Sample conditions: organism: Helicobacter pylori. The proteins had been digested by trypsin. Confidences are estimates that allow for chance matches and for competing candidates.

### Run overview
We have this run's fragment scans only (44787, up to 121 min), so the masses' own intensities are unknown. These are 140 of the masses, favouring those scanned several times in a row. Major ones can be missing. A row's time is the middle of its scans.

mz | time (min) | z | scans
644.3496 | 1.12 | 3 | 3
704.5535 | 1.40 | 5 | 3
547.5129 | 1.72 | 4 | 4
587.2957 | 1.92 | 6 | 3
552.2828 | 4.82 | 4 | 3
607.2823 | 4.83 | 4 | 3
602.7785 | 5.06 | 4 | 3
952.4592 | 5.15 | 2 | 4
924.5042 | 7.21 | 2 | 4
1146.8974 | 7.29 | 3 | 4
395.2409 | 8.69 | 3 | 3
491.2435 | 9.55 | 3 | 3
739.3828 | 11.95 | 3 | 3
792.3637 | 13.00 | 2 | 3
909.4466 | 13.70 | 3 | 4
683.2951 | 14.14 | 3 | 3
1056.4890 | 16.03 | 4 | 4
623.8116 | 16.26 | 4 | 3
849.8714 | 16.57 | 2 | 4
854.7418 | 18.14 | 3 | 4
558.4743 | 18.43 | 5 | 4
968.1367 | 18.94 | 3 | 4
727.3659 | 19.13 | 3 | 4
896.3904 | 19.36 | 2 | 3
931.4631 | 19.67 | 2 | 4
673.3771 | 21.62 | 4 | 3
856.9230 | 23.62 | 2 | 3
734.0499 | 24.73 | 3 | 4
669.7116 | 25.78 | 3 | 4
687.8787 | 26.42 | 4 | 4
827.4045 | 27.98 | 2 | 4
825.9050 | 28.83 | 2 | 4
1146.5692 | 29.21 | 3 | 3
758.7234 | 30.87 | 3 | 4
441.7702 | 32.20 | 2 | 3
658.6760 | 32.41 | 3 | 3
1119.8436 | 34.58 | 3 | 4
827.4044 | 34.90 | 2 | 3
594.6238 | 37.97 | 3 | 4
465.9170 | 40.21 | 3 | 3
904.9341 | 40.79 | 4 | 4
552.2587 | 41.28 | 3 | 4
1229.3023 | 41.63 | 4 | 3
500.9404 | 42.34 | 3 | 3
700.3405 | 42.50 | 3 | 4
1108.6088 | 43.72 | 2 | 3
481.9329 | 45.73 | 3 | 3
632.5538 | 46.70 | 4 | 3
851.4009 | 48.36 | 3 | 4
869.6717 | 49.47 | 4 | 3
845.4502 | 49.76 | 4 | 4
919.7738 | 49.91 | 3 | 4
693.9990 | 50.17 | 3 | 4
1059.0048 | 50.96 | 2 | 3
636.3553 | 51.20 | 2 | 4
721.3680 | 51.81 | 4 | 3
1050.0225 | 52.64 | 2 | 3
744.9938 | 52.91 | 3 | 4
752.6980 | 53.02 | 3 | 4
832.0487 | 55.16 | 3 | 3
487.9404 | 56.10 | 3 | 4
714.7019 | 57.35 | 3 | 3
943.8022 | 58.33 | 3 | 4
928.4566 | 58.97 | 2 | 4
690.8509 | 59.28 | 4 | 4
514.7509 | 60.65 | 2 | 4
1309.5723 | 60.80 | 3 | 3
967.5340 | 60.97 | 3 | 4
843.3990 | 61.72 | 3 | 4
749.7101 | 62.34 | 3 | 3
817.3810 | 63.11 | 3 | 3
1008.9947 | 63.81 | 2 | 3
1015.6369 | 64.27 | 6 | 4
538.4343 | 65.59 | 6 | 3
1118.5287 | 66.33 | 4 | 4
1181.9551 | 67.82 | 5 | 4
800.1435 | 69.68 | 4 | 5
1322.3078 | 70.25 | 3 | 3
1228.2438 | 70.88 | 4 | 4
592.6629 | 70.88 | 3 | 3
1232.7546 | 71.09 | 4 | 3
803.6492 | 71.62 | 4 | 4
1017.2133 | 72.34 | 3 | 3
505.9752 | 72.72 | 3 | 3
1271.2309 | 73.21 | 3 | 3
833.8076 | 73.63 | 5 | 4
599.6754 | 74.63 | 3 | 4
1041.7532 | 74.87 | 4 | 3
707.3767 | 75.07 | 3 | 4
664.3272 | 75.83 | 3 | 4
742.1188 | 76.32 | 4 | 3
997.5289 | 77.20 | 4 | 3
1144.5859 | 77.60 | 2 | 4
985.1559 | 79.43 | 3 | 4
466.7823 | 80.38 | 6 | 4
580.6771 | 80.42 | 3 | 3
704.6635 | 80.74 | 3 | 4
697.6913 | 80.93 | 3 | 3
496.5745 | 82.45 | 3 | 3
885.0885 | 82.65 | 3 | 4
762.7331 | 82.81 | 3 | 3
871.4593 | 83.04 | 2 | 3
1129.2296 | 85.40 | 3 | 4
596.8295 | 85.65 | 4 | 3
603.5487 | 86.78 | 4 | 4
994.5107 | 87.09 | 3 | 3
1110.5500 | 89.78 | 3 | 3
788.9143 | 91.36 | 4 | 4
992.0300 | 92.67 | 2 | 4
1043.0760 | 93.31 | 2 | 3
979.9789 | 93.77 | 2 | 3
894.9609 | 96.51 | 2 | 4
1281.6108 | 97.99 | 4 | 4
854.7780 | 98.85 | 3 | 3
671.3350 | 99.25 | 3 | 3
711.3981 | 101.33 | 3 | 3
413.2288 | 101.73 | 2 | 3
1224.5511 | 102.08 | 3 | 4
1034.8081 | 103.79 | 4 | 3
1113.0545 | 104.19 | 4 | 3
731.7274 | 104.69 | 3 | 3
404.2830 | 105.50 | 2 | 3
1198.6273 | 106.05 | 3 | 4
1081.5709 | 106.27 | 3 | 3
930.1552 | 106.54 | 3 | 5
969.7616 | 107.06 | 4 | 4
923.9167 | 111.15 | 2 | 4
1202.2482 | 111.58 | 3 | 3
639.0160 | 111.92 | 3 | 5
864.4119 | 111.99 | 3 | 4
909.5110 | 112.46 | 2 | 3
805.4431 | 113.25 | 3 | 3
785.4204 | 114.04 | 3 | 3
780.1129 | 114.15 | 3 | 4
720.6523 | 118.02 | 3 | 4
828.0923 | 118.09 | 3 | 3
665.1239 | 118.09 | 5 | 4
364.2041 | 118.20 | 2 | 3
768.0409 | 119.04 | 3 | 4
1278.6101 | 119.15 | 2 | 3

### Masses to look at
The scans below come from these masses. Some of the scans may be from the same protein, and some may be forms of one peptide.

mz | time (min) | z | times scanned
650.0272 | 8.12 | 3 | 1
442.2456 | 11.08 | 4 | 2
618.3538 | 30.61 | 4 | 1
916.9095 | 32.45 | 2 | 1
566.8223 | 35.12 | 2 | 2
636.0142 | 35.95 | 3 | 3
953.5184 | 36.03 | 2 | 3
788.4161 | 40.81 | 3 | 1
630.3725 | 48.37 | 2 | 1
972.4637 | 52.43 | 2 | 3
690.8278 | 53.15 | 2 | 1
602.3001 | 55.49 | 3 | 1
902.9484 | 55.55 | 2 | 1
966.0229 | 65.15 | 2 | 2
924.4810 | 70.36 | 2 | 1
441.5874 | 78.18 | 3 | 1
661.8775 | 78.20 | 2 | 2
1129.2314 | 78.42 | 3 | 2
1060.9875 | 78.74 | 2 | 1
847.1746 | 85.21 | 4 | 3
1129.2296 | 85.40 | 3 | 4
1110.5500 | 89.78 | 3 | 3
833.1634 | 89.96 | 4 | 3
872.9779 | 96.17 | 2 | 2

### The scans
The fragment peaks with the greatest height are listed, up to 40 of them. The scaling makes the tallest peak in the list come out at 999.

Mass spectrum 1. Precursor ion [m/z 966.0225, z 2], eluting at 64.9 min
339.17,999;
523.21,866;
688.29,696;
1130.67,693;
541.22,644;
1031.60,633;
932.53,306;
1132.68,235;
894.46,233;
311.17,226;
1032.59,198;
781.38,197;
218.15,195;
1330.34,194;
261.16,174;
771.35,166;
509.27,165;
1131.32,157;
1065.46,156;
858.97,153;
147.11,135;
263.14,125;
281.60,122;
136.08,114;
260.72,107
Shortlist:
1) (-17.03)-QNLSDFIVVGRPIYQAK (very high, 99%)
From: Orotidine 5'-phosphate decarboxylase (pyrF, P56155)
Matched peaks:
147.11 → y1
218.15 → y2
509.27 → y4
932.53 → y8
1031.60 → y9
1130.67 → y10
339.17 → b3
541.22 → b5
688.29 → b6
523.21 → b5-H2O
311.17 → a3
136.08 → immonium Y

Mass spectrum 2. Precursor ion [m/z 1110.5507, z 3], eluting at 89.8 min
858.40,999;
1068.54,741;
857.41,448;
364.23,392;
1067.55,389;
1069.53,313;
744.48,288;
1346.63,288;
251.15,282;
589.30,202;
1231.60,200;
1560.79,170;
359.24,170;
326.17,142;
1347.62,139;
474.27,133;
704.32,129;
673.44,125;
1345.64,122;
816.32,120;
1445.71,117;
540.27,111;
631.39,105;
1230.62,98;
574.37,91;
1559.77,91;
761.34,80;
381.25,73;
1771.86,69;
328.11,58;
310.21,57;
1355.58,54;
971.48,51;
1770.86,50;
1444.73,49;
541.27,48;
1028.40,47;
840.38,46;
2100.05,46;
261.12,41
Shortlist:
1) LHIPIVAPLDTNC(+57.02)DPDLVDYPIPGN(+0.98)DDAIR (very high, 99%)
From: Small ribosomal subunit protein uS2 (rpsB, P56009)
Matched peaks:
359.24 → y3
474.27 → y4
589.30 → y5
704.32 → y6
761.34 → y7
858.40 → y8
971.48 → y9
1068.54 → y10
1231.60 → y11
1346.63 → y12
1445.71 → y13
1770.86 → y16
251.15 → b2
364.23 → b3
574.37 → b5
673.44 → b6
744.48 → b7
1559.77 → b14
1771.86 → b16
840.38 → y8-H2O
261.12 → internal YP
310.21 → internal PIV
326.17 → internal PLD
328.11 → internal DPD
381.25 → internal PIVA
540.27 → internal PDLVD
541.27 → internal PLDTN
1560.79 → b14 M+1

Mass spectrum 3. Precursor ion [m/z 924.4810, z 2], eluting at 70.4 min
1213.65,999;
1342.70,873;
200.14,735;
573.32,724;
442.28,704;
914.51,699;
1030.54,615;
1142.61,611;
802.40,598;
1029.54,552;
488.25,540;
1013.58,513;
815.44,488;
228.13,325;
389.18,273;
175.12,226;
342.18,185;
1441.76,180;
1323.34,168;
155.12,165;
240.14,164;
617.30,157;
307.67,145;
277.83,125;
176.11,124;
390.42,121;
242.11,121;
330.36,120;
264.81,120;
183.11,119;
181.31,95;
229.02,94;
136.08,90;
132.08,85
Shortlist:
1) FTGTVEAEVVEIMPLGR (very high, 99%)
From: Polymer-forming cytoskeletal family protein (CV728_08170, A0A2T6VND7)
Matched peaks:
175.12 → y1
442.28 → y4
573.32 → y5
815.44 → y7
914.51 → y8
1013.58 → y9
1142.61 → y10
1213.65 → y11
1342.70 → y12
389.18 → b4-H2O
488.25 → b5-H2O
342.18 → internal IMP

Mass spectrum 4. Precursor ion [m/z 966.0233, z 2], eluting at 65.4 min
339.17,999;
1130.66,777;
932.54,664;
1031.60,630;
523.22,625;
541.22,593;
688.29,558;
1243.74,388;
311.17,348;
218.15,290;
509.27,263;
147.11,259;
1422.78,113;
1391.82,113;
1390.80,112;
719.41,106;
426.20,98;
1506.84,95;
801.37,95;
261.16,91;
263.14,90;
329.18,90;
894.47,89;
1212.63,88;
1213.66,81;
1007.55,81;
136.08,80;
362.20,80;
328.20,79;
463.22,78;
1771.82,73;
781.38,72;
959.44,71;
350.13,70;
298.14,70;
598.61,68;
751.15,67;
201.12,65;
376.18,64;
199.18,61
Same precursor as scan 1. Shared peaks include that scan's b5, b6, y1, y2, y4, y8, y9 and y10.
Shortlist:
1) (-17.03)-QNLSDFIVVGRPIYQAK (very high, 99%)
From: Orotidine 5'-phosphate decarboxylase (pyrF, P56155)
Matched peaks:
147.11 → y1
218.15 → y2
509.27 → y4
719.41 → y6
932.54 → y8
1031.60 → y9
1130.66 → y10
1243.74 → y11
1390.80 → y12
339.17 → b3
426.20 → b4
541.22 → b5
688.29 → b6
801.37 → b7
1212.63 → b11
1422.78 → b13
201.12 → y2-NH3
328.20 → y3-H2O
329.18 → y3-NH3
523.22 → b5-H2O
311.17 → a3
350.13 → internal SDF
376.18 → internal DFI
463.22 → internal LSDF
136.08 → immonium Y

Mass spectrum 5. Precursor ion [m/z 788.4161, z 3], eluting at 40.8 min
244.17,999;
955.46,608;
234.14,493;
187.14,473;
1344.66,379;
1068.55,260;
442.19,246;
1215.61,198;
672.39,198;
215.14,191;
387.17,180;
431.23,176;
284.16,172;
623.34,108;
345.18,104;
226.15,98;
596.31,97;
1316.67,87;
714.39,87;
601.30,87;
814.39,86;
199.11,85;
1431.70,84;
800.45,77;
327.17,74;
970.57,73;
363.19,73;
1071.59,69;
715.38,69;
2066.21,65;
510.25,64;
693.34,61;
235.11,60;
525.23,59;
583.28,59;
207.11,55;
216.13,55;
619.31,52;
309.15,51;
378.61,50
Shortlist:
1) TLSFSTIPTQDTTGIQSDLIPK (high, 90%)
From: SH3 domain-containing protein (F7218_02150, A0A7K1NZ34)
Matched peaks:
244.17 → y2
672.39 → y6
800.45 → y7
970.57 → y9
1071.59 → y10
215.14 → b2
226.15 → y2-H2O
284.16 → b3-H2O
431.23 → b4-H2O
619.31 → b6-H2O
187.14 → a2
309.15 → internal PTQ-H2O
327.17 → internal PTQ
442.19 → internal PTQD

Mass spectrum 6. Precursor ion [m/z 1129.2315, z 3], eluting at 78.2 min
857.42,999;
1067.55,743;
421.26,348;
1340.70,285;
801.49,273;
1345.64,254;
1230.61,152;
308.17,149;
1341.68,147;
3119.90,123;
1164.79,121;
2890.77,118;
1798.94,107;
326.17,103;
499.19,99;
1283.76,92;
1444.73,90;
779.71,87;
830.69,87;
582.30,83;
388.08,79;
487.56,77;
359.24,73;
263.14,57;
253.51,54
Shortlist:
1) (+57.02)-LHIPIVAPLDTNC(+57.02)DPDLVDYPIPGNDDAIR (very low, 25%)
2) LH(+57.02)IPIVAPLDTNC(+57.02)DPDLVDYPIPGNDDAIR (very low, 10%)
The peaks do not settle the modification site.
From: Small ribosomal subunit protein uS2 (rpsB, P56009), if the peptide is right
Matched peaks, assuming the first:
359.24 → y3
857.42 → y8
1067.55 → y10
1230.61 → y11
1345.64 → y12
308.17 → b2
421.26 → b3
326.17 → internal PLD

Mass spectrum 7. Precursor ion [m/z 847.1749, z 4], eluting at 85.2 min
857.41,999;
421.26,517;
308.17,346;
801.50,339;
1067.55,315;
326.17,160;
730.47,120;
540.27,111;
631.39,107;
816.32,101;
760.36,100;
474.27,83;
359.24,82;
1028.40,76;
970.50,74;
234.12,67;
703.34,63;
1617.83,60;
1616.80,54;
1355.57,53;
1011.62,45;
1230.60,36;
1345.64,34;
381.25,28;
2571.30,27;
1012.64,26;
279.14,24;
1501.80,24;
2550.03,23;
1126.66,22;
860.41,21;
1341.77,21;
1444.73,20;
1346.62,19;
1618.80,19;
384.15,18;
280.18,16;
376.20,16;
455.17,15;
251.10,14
Compared with scan 2, this peptide measures about 56.04 Da heavier. The peaks in common include scan 2's y3 and y4. Shifted by that mass: that scan's y6 to 760.36 (y7 here).
Shortlist:
1) (+57.02)-LHIPIVAPLDTNC(+57.02)DPDLVDYPIPGNDDAIR (moderate, 65%)
2) LH(+57.02)IPIVAPLDTNC(+57.02)DPDLVDYPIPGNDDAIR (very low, 5%)
The peaks do not settle the modification site.
From: Small ribosomal subunit protein uS2 (rpsB, P56009), if the peptide is right
Matched peaks, assuming the first:
359.24 → y3
474.27 → y4
703.34 → y6
760.36 → y7
857.41 → y8
970.50 → y9
1067.55 → y10
1230.60 → y11
1345.64 → y12
1444.73 → y13
308.17 → b2
421.26 → b3
631.39 → b5
730.47 → b6
801.50 → b7
1011.62 → b9
1126.66 → b10
1341.77 → b12
1501.80 → b13
1616.80 → b14
280.18 → a2
326.17 → internal PLD
381.25 → internal PIVA
384.15 → internal PGND
540.27 → internal PDLVD

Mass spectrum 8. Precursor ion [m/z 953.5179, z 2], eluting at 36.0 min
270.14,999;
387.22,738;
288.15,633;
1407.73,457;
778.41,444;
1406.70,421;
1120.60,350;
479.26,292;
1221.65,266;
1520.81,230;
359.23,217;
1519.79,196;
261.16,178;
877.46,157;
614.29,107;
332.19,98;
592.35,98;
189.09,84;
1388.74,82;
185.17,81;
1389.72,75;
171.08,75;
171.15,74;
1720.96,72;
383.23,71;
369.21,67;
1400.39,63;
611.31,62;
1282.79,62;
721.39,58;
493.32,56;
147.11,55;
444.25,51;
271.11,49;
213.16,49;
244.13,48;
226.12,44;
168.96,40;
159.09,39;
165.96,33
Shortlist:
1) STVVIGQTGSVVGEIFANK (very high, 99%)
From: Polymer-forming cytoskeletal family protein (CV728_08170, A0A2T6VND7)
Matched peaks:
147.11 → y1
261.16 → y2
332.19 → y3
479.26 → y4
592.35 → y5
721.39 → y6
778.41 → y7
877.46 → y8
1120.60 → y11
1221.65 → y12
1406.70 → y14
1519.79 → y15
189.09 → b2
288.15 → b3
387.22 → b4
244.13 → y2-NH3
1389.72 → y14-NH3
171.08 → b2-H2O
270.14 → b3-H2O
369.21 → b4-H2O
359.23 → a4
185.17 → internal VI-CO
213.16 → internal VI

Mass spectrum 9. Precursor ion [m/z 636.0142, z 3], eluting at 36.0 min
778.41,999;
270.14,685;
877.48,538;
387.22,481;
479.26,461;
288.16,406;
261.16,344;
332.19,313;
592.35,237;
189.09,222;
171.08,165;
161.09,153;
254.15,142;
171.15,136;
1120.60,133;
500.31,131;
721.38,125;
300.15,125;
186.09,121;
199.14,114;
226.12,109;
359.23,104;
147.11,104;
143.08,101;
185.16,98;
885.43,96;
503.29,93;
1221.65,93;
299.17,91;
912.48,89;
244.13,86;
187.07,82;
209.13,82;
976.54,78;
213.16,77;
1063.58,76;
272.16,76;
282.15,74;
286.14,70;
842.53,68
The same neutral mass as scan 8, at another charge and at about the same time. Recurring here: that scan's y3, y4, y5, y6, y7, y8, y11 and y12.
Shortlist:
1) STVVIGQTGSVVGEIFANK (very high, 99%)
From: Polymer-forming cytoskeletal family protein (CV728_08170, A0A2T6VND7)
Matched peaks:
147.11 → y1
261.16 → y2
332.19 → y3
479.26 → y4
592.35 → y5
721.38 → y6
778.41 → y7
877.48 → y8
976.54 → y9
1063.58 → y10
1120.60 → y11
1221.65 → y12
189.09 → b2
288.16 → b3
387.22 → b4
500.31 → b5
244.13 → y2-NH3
171.08 → b2-H2O
270.14 → b3-H2O
912.48 → b10-H2O
161.09 → a2
359.23 → a4
171.15 → internal VV-CO
185.16 → internal VI-CO
186.09 → internal GQ
187.07 → internal GE
199.14 → internal VV
213.16 → internal VI
282.15 → internal GEI-H2O
286.14 → internal VGE
299.17 → internal IGQ
300.15 → internal GEI

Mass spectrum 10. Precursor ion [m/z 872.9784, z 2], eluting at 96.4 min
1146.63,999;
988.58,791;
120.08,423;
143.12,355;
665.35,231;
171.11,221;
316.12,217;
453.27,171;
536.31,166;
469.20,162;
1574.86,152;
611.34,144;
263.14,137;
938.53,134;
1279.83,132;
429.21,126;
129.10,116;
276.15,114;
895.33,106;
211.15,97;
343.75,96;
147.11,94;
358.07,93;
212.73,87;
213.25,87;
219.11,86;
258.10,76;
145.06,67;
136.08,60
Shortlist:
1) AVSGGNIGTPLIELFEK (high, 90%)
From: UDP-N-acetylmuramoylalanine--D-glutamate ligase (murD, O25236)
Matched peaks:
147.11 → y1
276.15 → y2
536.31 → y4
665.35 → y5
988.58 → y8
1146.63 → y10
1574.86 → y15
171.11 → b2
129.10 → y1-H2O
469.20 → b6-NH3
143.12 → a2
145.06 → internal SG
316.12 → internal SGGN
453.27 → internal PLIE
120.08 → immonium F

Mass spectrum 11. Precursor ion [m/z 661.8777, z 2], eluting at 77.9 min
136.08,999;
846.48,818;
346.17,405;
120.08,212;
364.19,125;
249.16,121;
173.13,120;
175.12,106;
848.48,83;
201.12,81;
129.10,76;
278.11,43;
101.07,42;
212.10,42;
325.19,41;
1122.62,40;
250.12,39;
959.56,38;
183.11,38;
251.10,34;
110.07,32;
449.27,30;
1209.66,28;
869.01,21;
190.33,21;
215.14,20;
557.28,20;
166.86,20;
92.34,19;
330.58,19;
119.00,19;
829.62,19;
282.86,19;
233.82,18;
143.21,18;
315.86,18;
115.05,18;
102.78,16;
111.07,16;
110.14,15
Shortlist:
1) ISYIPNLFSLR (low, 50%)
2) ISYIPNLFSIR (low, 50%)
These differ only by I and L, which have the same mass.
From: a variant or close relative of Hop family outer membrane protein HopF (hopF, A0A7K1NYD2)
Matched peaks, assuming the first:
175.12 → y1
846.48 → y7
959.56 → y8
1122.62 → y9
1209.66 → y10
201.12 → b2
364.19 → b3
183.11 → b2-H2O
346.17 → b3-H2O
173.13 → a2
212.10 → internal PN
251.10 → internal SY
325.19 → internal IPN
120.08 → immonium F
136.08 → immonium Y

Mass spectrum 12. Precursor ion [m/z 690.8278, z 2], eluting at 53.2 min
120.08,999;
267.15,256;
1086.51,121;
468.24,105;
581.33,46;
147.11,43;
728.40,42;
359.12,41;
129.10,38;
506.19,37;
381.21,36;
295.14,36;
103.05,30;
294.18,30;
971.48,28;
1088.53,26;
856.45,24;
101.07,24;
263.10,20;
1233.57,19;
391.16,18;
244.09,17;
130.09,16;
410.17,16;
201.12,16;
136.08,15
Shortlist:
1) FFDDQFISSFK (very high, 99%)
From: a variant or close relative of UDP-N-acetylmuramoylalanine--D-glutamate ligase (murD, O25236)
Matched peaks:
147.11 → y1
294.18 → y2
381.21 → y3
468.24 → y4
581.33 → y5
728.40 → y6
856.45 → y7
971.48 → y8
1086.51 → y9
1233.57 → y10
295.14 → b2
410.17 → b3
129.10 → y1-H2O
130.09 → y1-NH3
267.15 → a2
201.12 → internal IS
244.09 → internal DQ
263.10 → internal FD
359.12 → internal DDQ
391.16 → internal DQF
506.19 → internal FDDQ
101.07 → immonium Q
120.08 → immonium F

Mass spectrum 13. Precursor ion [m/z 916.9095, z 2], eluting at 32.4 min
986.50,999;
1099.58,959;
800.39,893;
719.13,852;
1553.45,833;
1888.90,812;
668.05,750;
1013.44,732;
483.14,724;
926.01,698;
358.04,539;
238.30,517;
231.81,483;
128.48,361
Shortlist:
1) ESQDNC(+57.02)LSVLDFYSR (low, 60%)
From: site-specific DNA-methyltransferase (adenine-specific) (HPATCC43504_01486, A0AAD1DCP1), if the peptide is right
Matched peaks:
800.39 → y6
986.50 → y8
1099.58 → y9

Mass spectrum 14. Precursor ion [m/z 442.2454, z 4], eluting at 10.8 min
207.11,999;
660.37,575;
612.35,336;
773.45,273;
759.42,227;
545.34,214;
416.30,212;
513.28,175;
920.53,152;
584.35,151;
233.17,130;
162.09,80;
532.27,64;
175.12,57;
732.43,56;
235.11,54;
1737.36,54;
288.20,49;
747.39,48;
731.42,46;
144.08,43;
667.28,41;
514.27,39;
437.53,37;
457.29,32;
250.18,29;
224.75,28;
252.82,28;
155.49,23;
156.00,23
Shortlist:
1) SFIRDGAVFLDEIRK (very high, 99%)
From: Orotidine 5'-phosphate decarboxylase (pyrF, P56155)
Matched peaks:
416.30 → y3
545.34 → y4
660.37 → y5
773.45 → y6
235.11 → b2
207.11 → a2

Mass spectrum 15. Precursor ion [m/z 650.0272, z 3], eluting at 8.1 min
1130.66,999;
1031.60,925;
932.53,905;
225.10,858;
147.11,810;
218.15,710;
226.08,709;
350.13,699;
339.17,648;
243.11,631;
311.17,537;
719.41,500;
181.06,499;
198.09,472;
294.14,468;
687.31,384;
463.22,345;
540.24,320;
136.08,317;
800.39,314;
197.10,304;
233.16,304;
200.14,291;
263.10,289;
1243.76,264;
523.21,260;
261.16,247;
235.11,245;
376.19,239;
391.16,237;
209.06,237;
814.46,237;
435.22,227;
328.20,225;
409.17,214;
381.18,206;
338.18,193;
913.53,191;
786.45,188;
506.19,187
Compared with scan 4, this peptide measures about 17.03 Da heavier. Shared peaks include scan 4's y1, y2, y6, y8, y9, y10 and y11.
Shortlist:
1) QNLSDFIVVGRPIYQAK (very high, 99%)
From: Orotidine 5'-phosphate decarboxylase (pyrF, P56155)
Matched peaks:
147.11 → y1
218.15 → y2
719.41 → y6
932.53 → y8
1031.60 → y9
1130.66 → y10
1243.76 → y11
243.11 → b2
200.14 → y2-H2O
225.10 → b2-H2O
226.08 → b2-NH3
338.18 → b3-H2O
339.17 → b3-NH3
540.24 → b5-H2O
687.31 → b6-H2O
800.39 → b7-H2O
328.20 → a3
233.16 → internal FI-CO
235.11 → internal DF-CO
261.16 → internal FI
263.10 → internal DF
350.13 → internal SDF
376.19 → internal DFI
463.22 → internal LSDF
136.08 → immonium Y

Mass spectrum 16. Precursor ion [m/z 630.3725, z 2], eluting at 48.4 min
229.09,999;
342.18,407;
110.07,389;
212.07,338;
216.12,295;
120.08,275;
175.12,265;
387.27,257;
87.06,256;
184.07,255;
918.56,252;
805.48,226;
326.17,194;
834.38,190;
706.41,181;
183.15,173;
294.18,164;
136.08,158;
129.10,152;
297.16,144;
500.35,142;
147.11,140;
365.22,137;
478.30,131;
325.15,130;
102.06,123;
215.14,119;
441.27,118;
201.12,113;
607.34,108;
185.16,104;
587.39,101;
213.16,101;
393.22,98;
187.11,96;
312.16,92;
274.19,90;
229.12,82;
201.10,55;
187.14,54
Shortlist:
1) NNILVVELAFK (very high, 99%)
From: SH3 domain-containing protein (F7218_02150, A0A7K1NZ34)
Matched peaks:
147.11 → y1
294.18 → y2
365.22 → y3
478.30 → y4
607.34 → y5
706.41 → y6
805.48 → y7
918.56 → y8
229.09 → b2
342.18 → b3
129.10 → y1-H2O
212.07 → b2-NH3
325.15 → b3-NH3
87.06 → a1
201.10 → a2
185.16 → internal LV-CO
201.12 → internal VE-CO
213.16 → internal LV
229.12 → internal VE
441.27 → internal LVVE
102.06 → immonium E
120.08 → immonium F

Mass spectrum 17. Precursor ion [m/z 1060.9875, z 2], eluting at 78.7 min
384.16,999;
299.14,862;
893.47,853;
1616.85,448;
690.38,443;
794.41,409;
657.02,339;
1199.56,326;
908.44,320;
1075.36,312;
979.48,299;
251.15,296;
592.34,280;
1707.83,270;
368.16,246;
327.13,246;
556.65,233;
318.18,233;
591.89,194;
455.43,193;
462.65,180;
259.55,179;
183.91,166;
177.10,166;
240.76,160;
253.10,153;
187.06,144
Shortlist:
1) YYGFLDYGYANFGDTNLK (high, 90%)
From: Hop family outer membrane protein HopF (hopF, A0A7K1NYD2)
Matched peaks:
794.41 → y7
908.44 → y8
979.48 → y9
1199.56 → y11
327.13 → b2
384.16 → b3
299.14 → a2
368.16 → internal YGF

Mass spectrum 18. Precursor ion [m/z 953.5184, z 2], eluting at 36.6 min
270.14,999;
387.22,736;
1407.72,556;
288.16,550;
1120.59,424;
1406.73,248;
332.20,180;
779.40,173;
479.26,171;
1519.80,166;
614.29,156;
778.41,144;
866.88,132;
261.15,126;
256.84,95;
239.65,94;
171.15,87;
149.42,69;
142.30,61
The same precursor as scan 8. The peaks in common include that scan's b4, y2, y3, y4, y7, y11, y14 and y15.
Shortlist:
1) STVVIGQTGSVVGEIFANK (high, 90%)
From: Polymer-forming cytoskeletal family protein (CV728_08170, A0A2T6VND7)
Matched peaks:
261.15 → y2
332.20 → y3
479.26 → y4
778.41 → y7
1120.59 → y11
1406.73 → y14
1519.80 → y15
288.16 → b3
387.22 → b4
270.14 → b3-H2O

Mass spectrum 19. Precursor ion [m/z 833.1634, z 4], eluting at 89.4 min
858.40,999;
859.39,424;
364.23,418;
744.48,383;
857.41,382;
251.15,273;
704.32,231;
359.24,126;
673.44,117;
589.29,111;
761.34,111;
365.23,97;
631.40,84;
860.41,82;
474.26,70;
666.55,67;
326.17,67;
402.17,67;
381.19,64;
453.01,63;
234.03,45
The same neutral mass as scan 2, in a different charge state and at about the same time. Recurring here: scan 2's b6, b7, y3, y4, y5, y6, y7 and y8.
Shortlist:
1) LHIPIVAPLDTNC(+57.02)DPDLVDYPIPGN(+0.98)DDAIR (high, 85%)
From: Small ribosomal subunit protein uS2 (rpsB, P56009)
Matched peaks:
359.24 → y3
474.26 → y4
589.29 → y5
704.32 → y6
761.34 → y7
858.40 → y8
251.15 → b2
364.23 → b3
673.44 → b6
744.48 → b7
326.17 → internal PLD

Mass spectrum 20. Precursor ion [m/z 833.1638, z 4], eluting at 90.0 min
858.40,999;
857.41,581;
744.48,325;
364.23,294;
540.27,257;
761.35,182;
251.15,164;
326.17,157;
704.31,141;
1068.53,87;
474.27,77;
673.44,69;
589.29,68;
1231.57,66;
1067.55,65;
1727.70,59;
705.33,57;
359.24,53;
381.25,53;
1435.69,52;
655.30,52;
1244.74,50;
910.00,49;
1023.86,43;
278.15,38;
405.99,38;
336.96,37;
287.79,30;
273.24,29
Same precursor as scan 19. Shared peaks include scan 19's b6, b7, y3, y4, y5, y6, y7 and y8.
Shortlist:
1) LHIPIVAPLDTNC(+57.02)DPDLVDYPIPGN(+0.98)DDAIR (high, 85%)
From: Small ribosomal subunit protein uS2 (rpsB, P56009)
Matched peaks:
359.24 → y3
474.27 → y4
589.29 → y5
704.31 → y6
761.35 → y7
858.40 → y8
1068.53 → y10
251.15 → b2
364.23 → b3
673.44 → b6
744.48 → b7
326.17 → internal PLD
381.25 → internal PIVA
540.27 → internal PDLVD

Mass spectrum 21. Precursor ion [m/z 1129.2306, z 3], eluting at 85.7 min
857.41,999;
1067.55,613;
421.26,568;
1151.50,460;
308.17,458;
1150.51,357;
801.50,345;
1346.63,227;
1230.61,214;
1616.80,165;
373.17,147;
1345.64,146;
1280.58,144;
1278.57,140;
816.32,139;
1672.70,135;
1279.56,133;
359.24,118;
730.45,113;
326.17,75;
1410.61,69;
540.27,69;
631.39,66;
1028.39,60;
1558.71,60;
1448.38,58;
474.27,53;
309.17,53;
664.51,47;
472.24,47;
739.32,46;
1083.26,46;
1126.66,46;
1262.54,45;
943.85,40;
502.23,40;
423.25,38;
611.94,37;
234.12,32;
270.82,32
Shortlist:
1) (+57.02)-LHIPIVAPLDTNC(+57.02)DPDLVDYPIPGNDDAIR (very low, 25%)
2) LH(+57.02)IPIVAPLDTNC(+57.02)DPDLVDYPIPGNDDAIR (very low, 15%)
The peaks do not settle the modification site.
From: Small ribosomal subunit protein uS2 (rpsB, P56009), if the peptide is right
Matched peaks, assuming the first:
359.24 → y3
474.27 → y4
857.41 → y8
1067.55 → y10
1230.61 → y11
1345.64 → y12
308.17 → b2
421.26 → b3
631.39 → b5
730.45 → b6
801.50 → b7
1126.66 → b10
1616.80 → b14
326.17 → internal PLD
540.27 → internal PDLVD

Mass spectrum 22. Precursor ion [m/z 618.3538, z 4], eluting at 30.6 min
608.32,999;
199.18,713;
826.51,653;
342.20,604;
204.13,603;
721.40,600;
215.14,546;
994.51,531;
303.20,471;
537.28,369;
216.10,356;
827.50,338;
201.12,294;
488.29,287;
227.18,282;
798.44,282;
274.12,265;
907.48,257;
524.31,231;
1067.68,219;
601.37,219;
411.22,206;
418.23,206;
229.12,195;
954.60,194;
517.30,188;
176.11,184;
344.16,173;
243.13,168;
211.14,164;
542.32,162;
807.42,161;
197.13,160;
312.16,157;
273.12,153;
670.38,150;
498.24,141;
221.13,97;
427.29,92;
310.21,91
Shortlist:
1) LLDLSQQYASQGVIKPLVVDVGK (very high, 99%)
From: a variant or close relative of Hop family outer membrane protein HopF (hopF, A0A7K1NYD2)
Matched peaks:
204.13 → y2
303.20 → y3
418.23 → y4
517.30 → y5
826.51 → y8
954.60 → y9
1067.68 → y10
227.18 → b2
342.20 → b3
542.32 → b5
670.38 → b6
798.44 → b7
524.31 → b5-H2O
199.18 → a2
201.12 → internal LS
211.14 → internal PL
216.10 → internal SQ
229.12 → internal LD
273.12 → internal SQG
310.21 → internal PLV
344.16 → internal SQQ

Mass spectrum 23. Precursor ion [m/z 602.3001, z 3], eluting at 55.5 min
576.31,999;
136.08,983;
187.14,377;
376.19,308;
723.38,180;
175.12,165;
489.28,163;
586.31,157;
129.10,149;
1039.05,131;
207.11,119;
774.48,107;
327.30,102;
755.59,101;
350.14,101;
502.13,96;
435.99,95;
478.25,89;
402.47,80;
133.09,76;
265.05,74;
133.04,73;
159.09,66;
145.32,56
Shortlist:
1) TIQNLSFDYFSLSNR (low, 45%)
2) TLQNLSFDYFSLSNR (low, 45%)
These differ only by I and L, which have the same mass.
From: SH3 domain-containing protein (F7218_02150, A0A7K1NZ34)
Matched peaks, assuming the first:
175.12 → y1
376.19 → y3
489.28 → y4
576.31 → y5
723.38 → y6
187.14 → a2
350.14 → internal SFD
136.08 → immonium Y

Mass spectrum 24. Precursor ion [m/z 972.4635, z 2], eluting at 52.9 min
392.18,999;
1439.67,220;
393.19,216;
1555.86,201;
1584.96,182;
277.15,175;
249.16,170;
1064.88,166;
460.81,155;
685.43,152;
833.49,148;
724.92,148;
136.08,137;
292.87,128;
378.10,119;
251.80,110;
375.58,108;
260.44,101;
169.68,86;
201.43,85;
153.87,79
Shortlist:
1) LYDIPYTMANAALEC(+57.02)AK (low, 60%)
From: Orotidine 5'-phosphate decarboxylase (pyrF, P56155), if the peptide is right
Matched peaks:
1439.67 → y13
277.15 → b2
392.18 → b3
249.16 → a2
136.08 → immonium Y

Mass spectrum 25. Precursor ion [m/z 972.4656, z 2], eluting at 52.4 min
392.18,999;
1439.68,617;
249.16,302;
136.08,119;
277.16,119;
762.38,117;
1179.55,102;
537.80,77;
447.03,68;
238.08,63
Shortlist:
1) LYDIPYTMANAALEC(+57.02)AK (high, 90%)
From: Orotidine 5'-phosphate decarboxylase (pyrF, P56155)
Matched peaks:
762.38 → y7
1179.55 → y11
1439.68 → y13
277.16 → b2
392.18 → b3
249.16 → a2
136.08 → immonium Y

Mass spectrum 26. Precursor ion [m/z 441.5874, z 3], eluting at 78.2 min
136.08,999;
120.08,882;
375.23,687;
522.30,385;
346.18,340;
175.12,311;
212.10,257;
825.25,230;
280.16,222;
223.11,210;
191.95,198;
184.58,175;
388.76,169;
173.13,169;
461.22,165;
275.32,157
Shortlist:
1) ISYIPNLFSLR (low, 45%)
2) ISYIPNLFSIR (low, 45%)
These differ only by I and L, which have the same mass.
From: a variant or close relative of Hop family outer membrane protein HopF (hopF, A0A7K1NYD2)
Matched peaks, assuming the first:
175.12 → y1
375.23 → y3
522.30 → y4
346.18 → b3-H2O
173.13 → a2
212.10 → internal PN
120.08 → immonium F
136.08 → immonium Y

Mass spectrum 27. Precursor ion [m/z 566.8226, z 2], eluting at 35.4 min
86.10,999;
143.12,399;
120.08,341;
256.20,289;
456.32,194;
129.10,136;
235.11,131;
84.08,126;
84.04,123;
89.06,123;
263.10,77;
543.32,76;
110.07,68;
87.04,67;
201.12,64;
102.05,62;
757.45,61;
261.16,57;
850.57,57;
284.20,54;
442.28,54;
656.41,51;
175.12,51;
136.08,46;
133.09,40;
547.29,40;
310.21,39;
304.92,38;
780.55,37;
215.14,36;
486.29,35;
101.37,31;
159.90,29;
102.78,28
Shortlist:
1) DFLTLTPGIR (very high, 99%)
From: Orotidine 5'-phosphate decarboxylase (pyrF, P56155)
Matched peaks:
175.12 → y1
442.28 → y4
543.32 → y5
656.41 → y6
757.45 → y7
263.10 → b2
235.11 → a2
215.14 → internal LT
86.10 → immonium L/I
120.08 → immonium F

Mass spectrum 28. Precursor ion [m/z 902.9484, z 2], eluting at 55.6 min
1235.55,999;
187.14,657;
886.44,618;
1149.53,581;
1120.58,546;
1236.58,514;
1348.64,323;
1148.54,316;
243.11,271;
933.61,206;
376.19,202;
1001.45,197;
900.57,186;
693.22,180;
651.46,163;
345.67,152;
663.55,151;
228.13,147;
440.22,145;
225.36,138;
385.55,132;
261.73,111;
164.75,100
Shortlist:
1) TIQNLSFDYFSLSNR (low, 45%)
2) TLQNLSFDYFSLSNR (low, 45%)
These differ only by I and L, which have the same mass.
From: SH3 domain-containing protein (F7218_02150, A0A7K1NZ34)
Matched peaks, assuming the first:
376.19 → y3
886.44 → y7
1001.45 → y8
1148.54 → y9
1235.55 → y10
1348.64 → y11
440.22 → b4-NH3
187.14 → a2
228.13 → internal NL
243.11 → internal QN

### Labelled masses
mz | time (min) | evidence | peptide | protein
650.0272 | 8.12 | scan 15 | QNLSDFIVVGRPIYQAK | pyrF
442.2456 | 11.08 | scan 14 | SFIRDGAVFLDEIRK | pyrF
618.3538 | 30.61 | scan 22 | LLDLSQQYASQGVIKPLVVDVGK | a variant or close relative of hopF
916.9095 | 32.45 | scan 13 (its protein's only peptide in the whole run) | ESQDNC(+57.02)LSVLDFYSR (uncertain) | site-specific DNA-methyltransferase (adenine-specific) (A0AAD1DCP1), if the peptide is right (rests on one peptide)
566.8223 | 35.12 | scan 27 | DFLTLTPGIR | pyrF
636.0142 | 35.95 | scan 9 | STVVIGQTGSVVGEIFANK | Polymer-forming cytoskeletal family protein (A0A2T6VND7)
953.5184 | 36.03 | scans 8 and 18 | STVVIGQTGSVVGEIFANK | Polymer-forming cytoskeletal family protein (A0A2T6VND7)
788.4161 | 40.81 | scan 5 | TLSFSTIPTQDTTGIQSDLIPK | SH3 domain-containing protein (A0A7K1NZ34)
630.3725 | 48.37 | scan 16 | NNILVVELAFK | SH3 domain-containing protein (A0A7K1NZ34)
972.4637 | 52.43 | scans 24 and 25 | LYDIPYTMANAALEC(+57.02)AK | pyrF
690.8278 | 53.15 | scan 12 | FFDDQFISSFK | a variant or close relative of murD
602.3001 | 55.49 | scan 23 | TIQNLSFDYFSLSNR (I or L uncertain) | SH3 domain-containing protein (A0A7K1NZ34)
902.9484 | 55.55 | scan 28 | TIQNLSFDYFSLSNR (I or L uncertain) | SH3 domain-containing protein (A0A7K1NZ34)
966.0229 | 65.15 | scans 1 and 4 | (-17.03)-QNLSDFIVVGRPIYQAK | pyrF
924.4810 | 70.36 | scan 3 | FTGTVEAEVVEIMPLGR | Polymer-forming cytoskeletal family protein (A0A2T6VND7)
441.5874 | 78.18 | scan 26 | ISYIPNLFSLR (I or L uncertain) | a variant or close relative of hopF
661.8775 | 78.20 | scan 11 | ISYIPNLFSLR (I or L uncertain) | a variant or close relative of hopF
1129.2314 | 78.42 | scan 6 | (+57.02)-LHIPIVAPLDTNC(+57.02)DPDLVDYPIPGNDDAIR (only a guess) | rpsB, if the peptide is right
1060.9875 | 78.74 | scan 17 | YYGFLDYGYANFGDTNLK | hopF
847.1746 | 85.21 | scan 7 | (+57.02)-LHIPIVAPLDTNC(+57.02)DPDLVDYPIPGNDDAIR (uncertain) | rpsB, if the peptide is right
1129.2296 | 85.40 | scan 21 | (+57.02)-LHIPIVAPLDTNC(+57.02)DPDLVDYPIPGNDDAIR (only a guess) | rpsB, if the peptide is right
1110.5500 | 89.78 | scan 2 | LHIPIVAPLDTNC(+57.02)DPDLVDYPIPGN(+0.98)DDAIR | rpsB
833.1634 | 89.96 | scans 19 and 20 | LHIPIVAPLDTNC(+57.02)DPDLVDYPIPGN(+0.98)DDAIR | rpsB
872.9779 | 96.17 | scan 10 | AVSGGNIGTPLIELFEK | murD

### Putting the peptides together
- Scans 1, 4, 14, 15, 25 and 27: 4 peptides of Orotidine 5'-phosphate decarboxylase (pyrF, P56155). These scans cover residues 35-49, 62-78, 169-178 and 198-214 of its 227 residues. Scan 24 may belong here too.
- Scans 3, 8, 9 and 18: 2 peptides of Polymer-forming cytoskeletal family protein (CV728_08170, A0A2T6VND7). These scans cover residues 51-69 and 76-92 of its 136 residues.
- Scans 5, 16, 23 and 28: 3 peptides of SH3 domain-containing protein (F7218_02150, A0A7K1NZ34). These scans cover residues 192-202, 243-257 and 261-282 of its 391 residues.
- Scans 10 and 12: 2 peptides of UDP-N-acetylmuramoylalanine--D-glutamate ligase (murD, O25236) or of its close relatives.
- Scans 11, 17, 22 and 26: 3 peptides of Hop family outer membrane protein HopF (hopF, A0A7K1NYD2) or of its close relatives.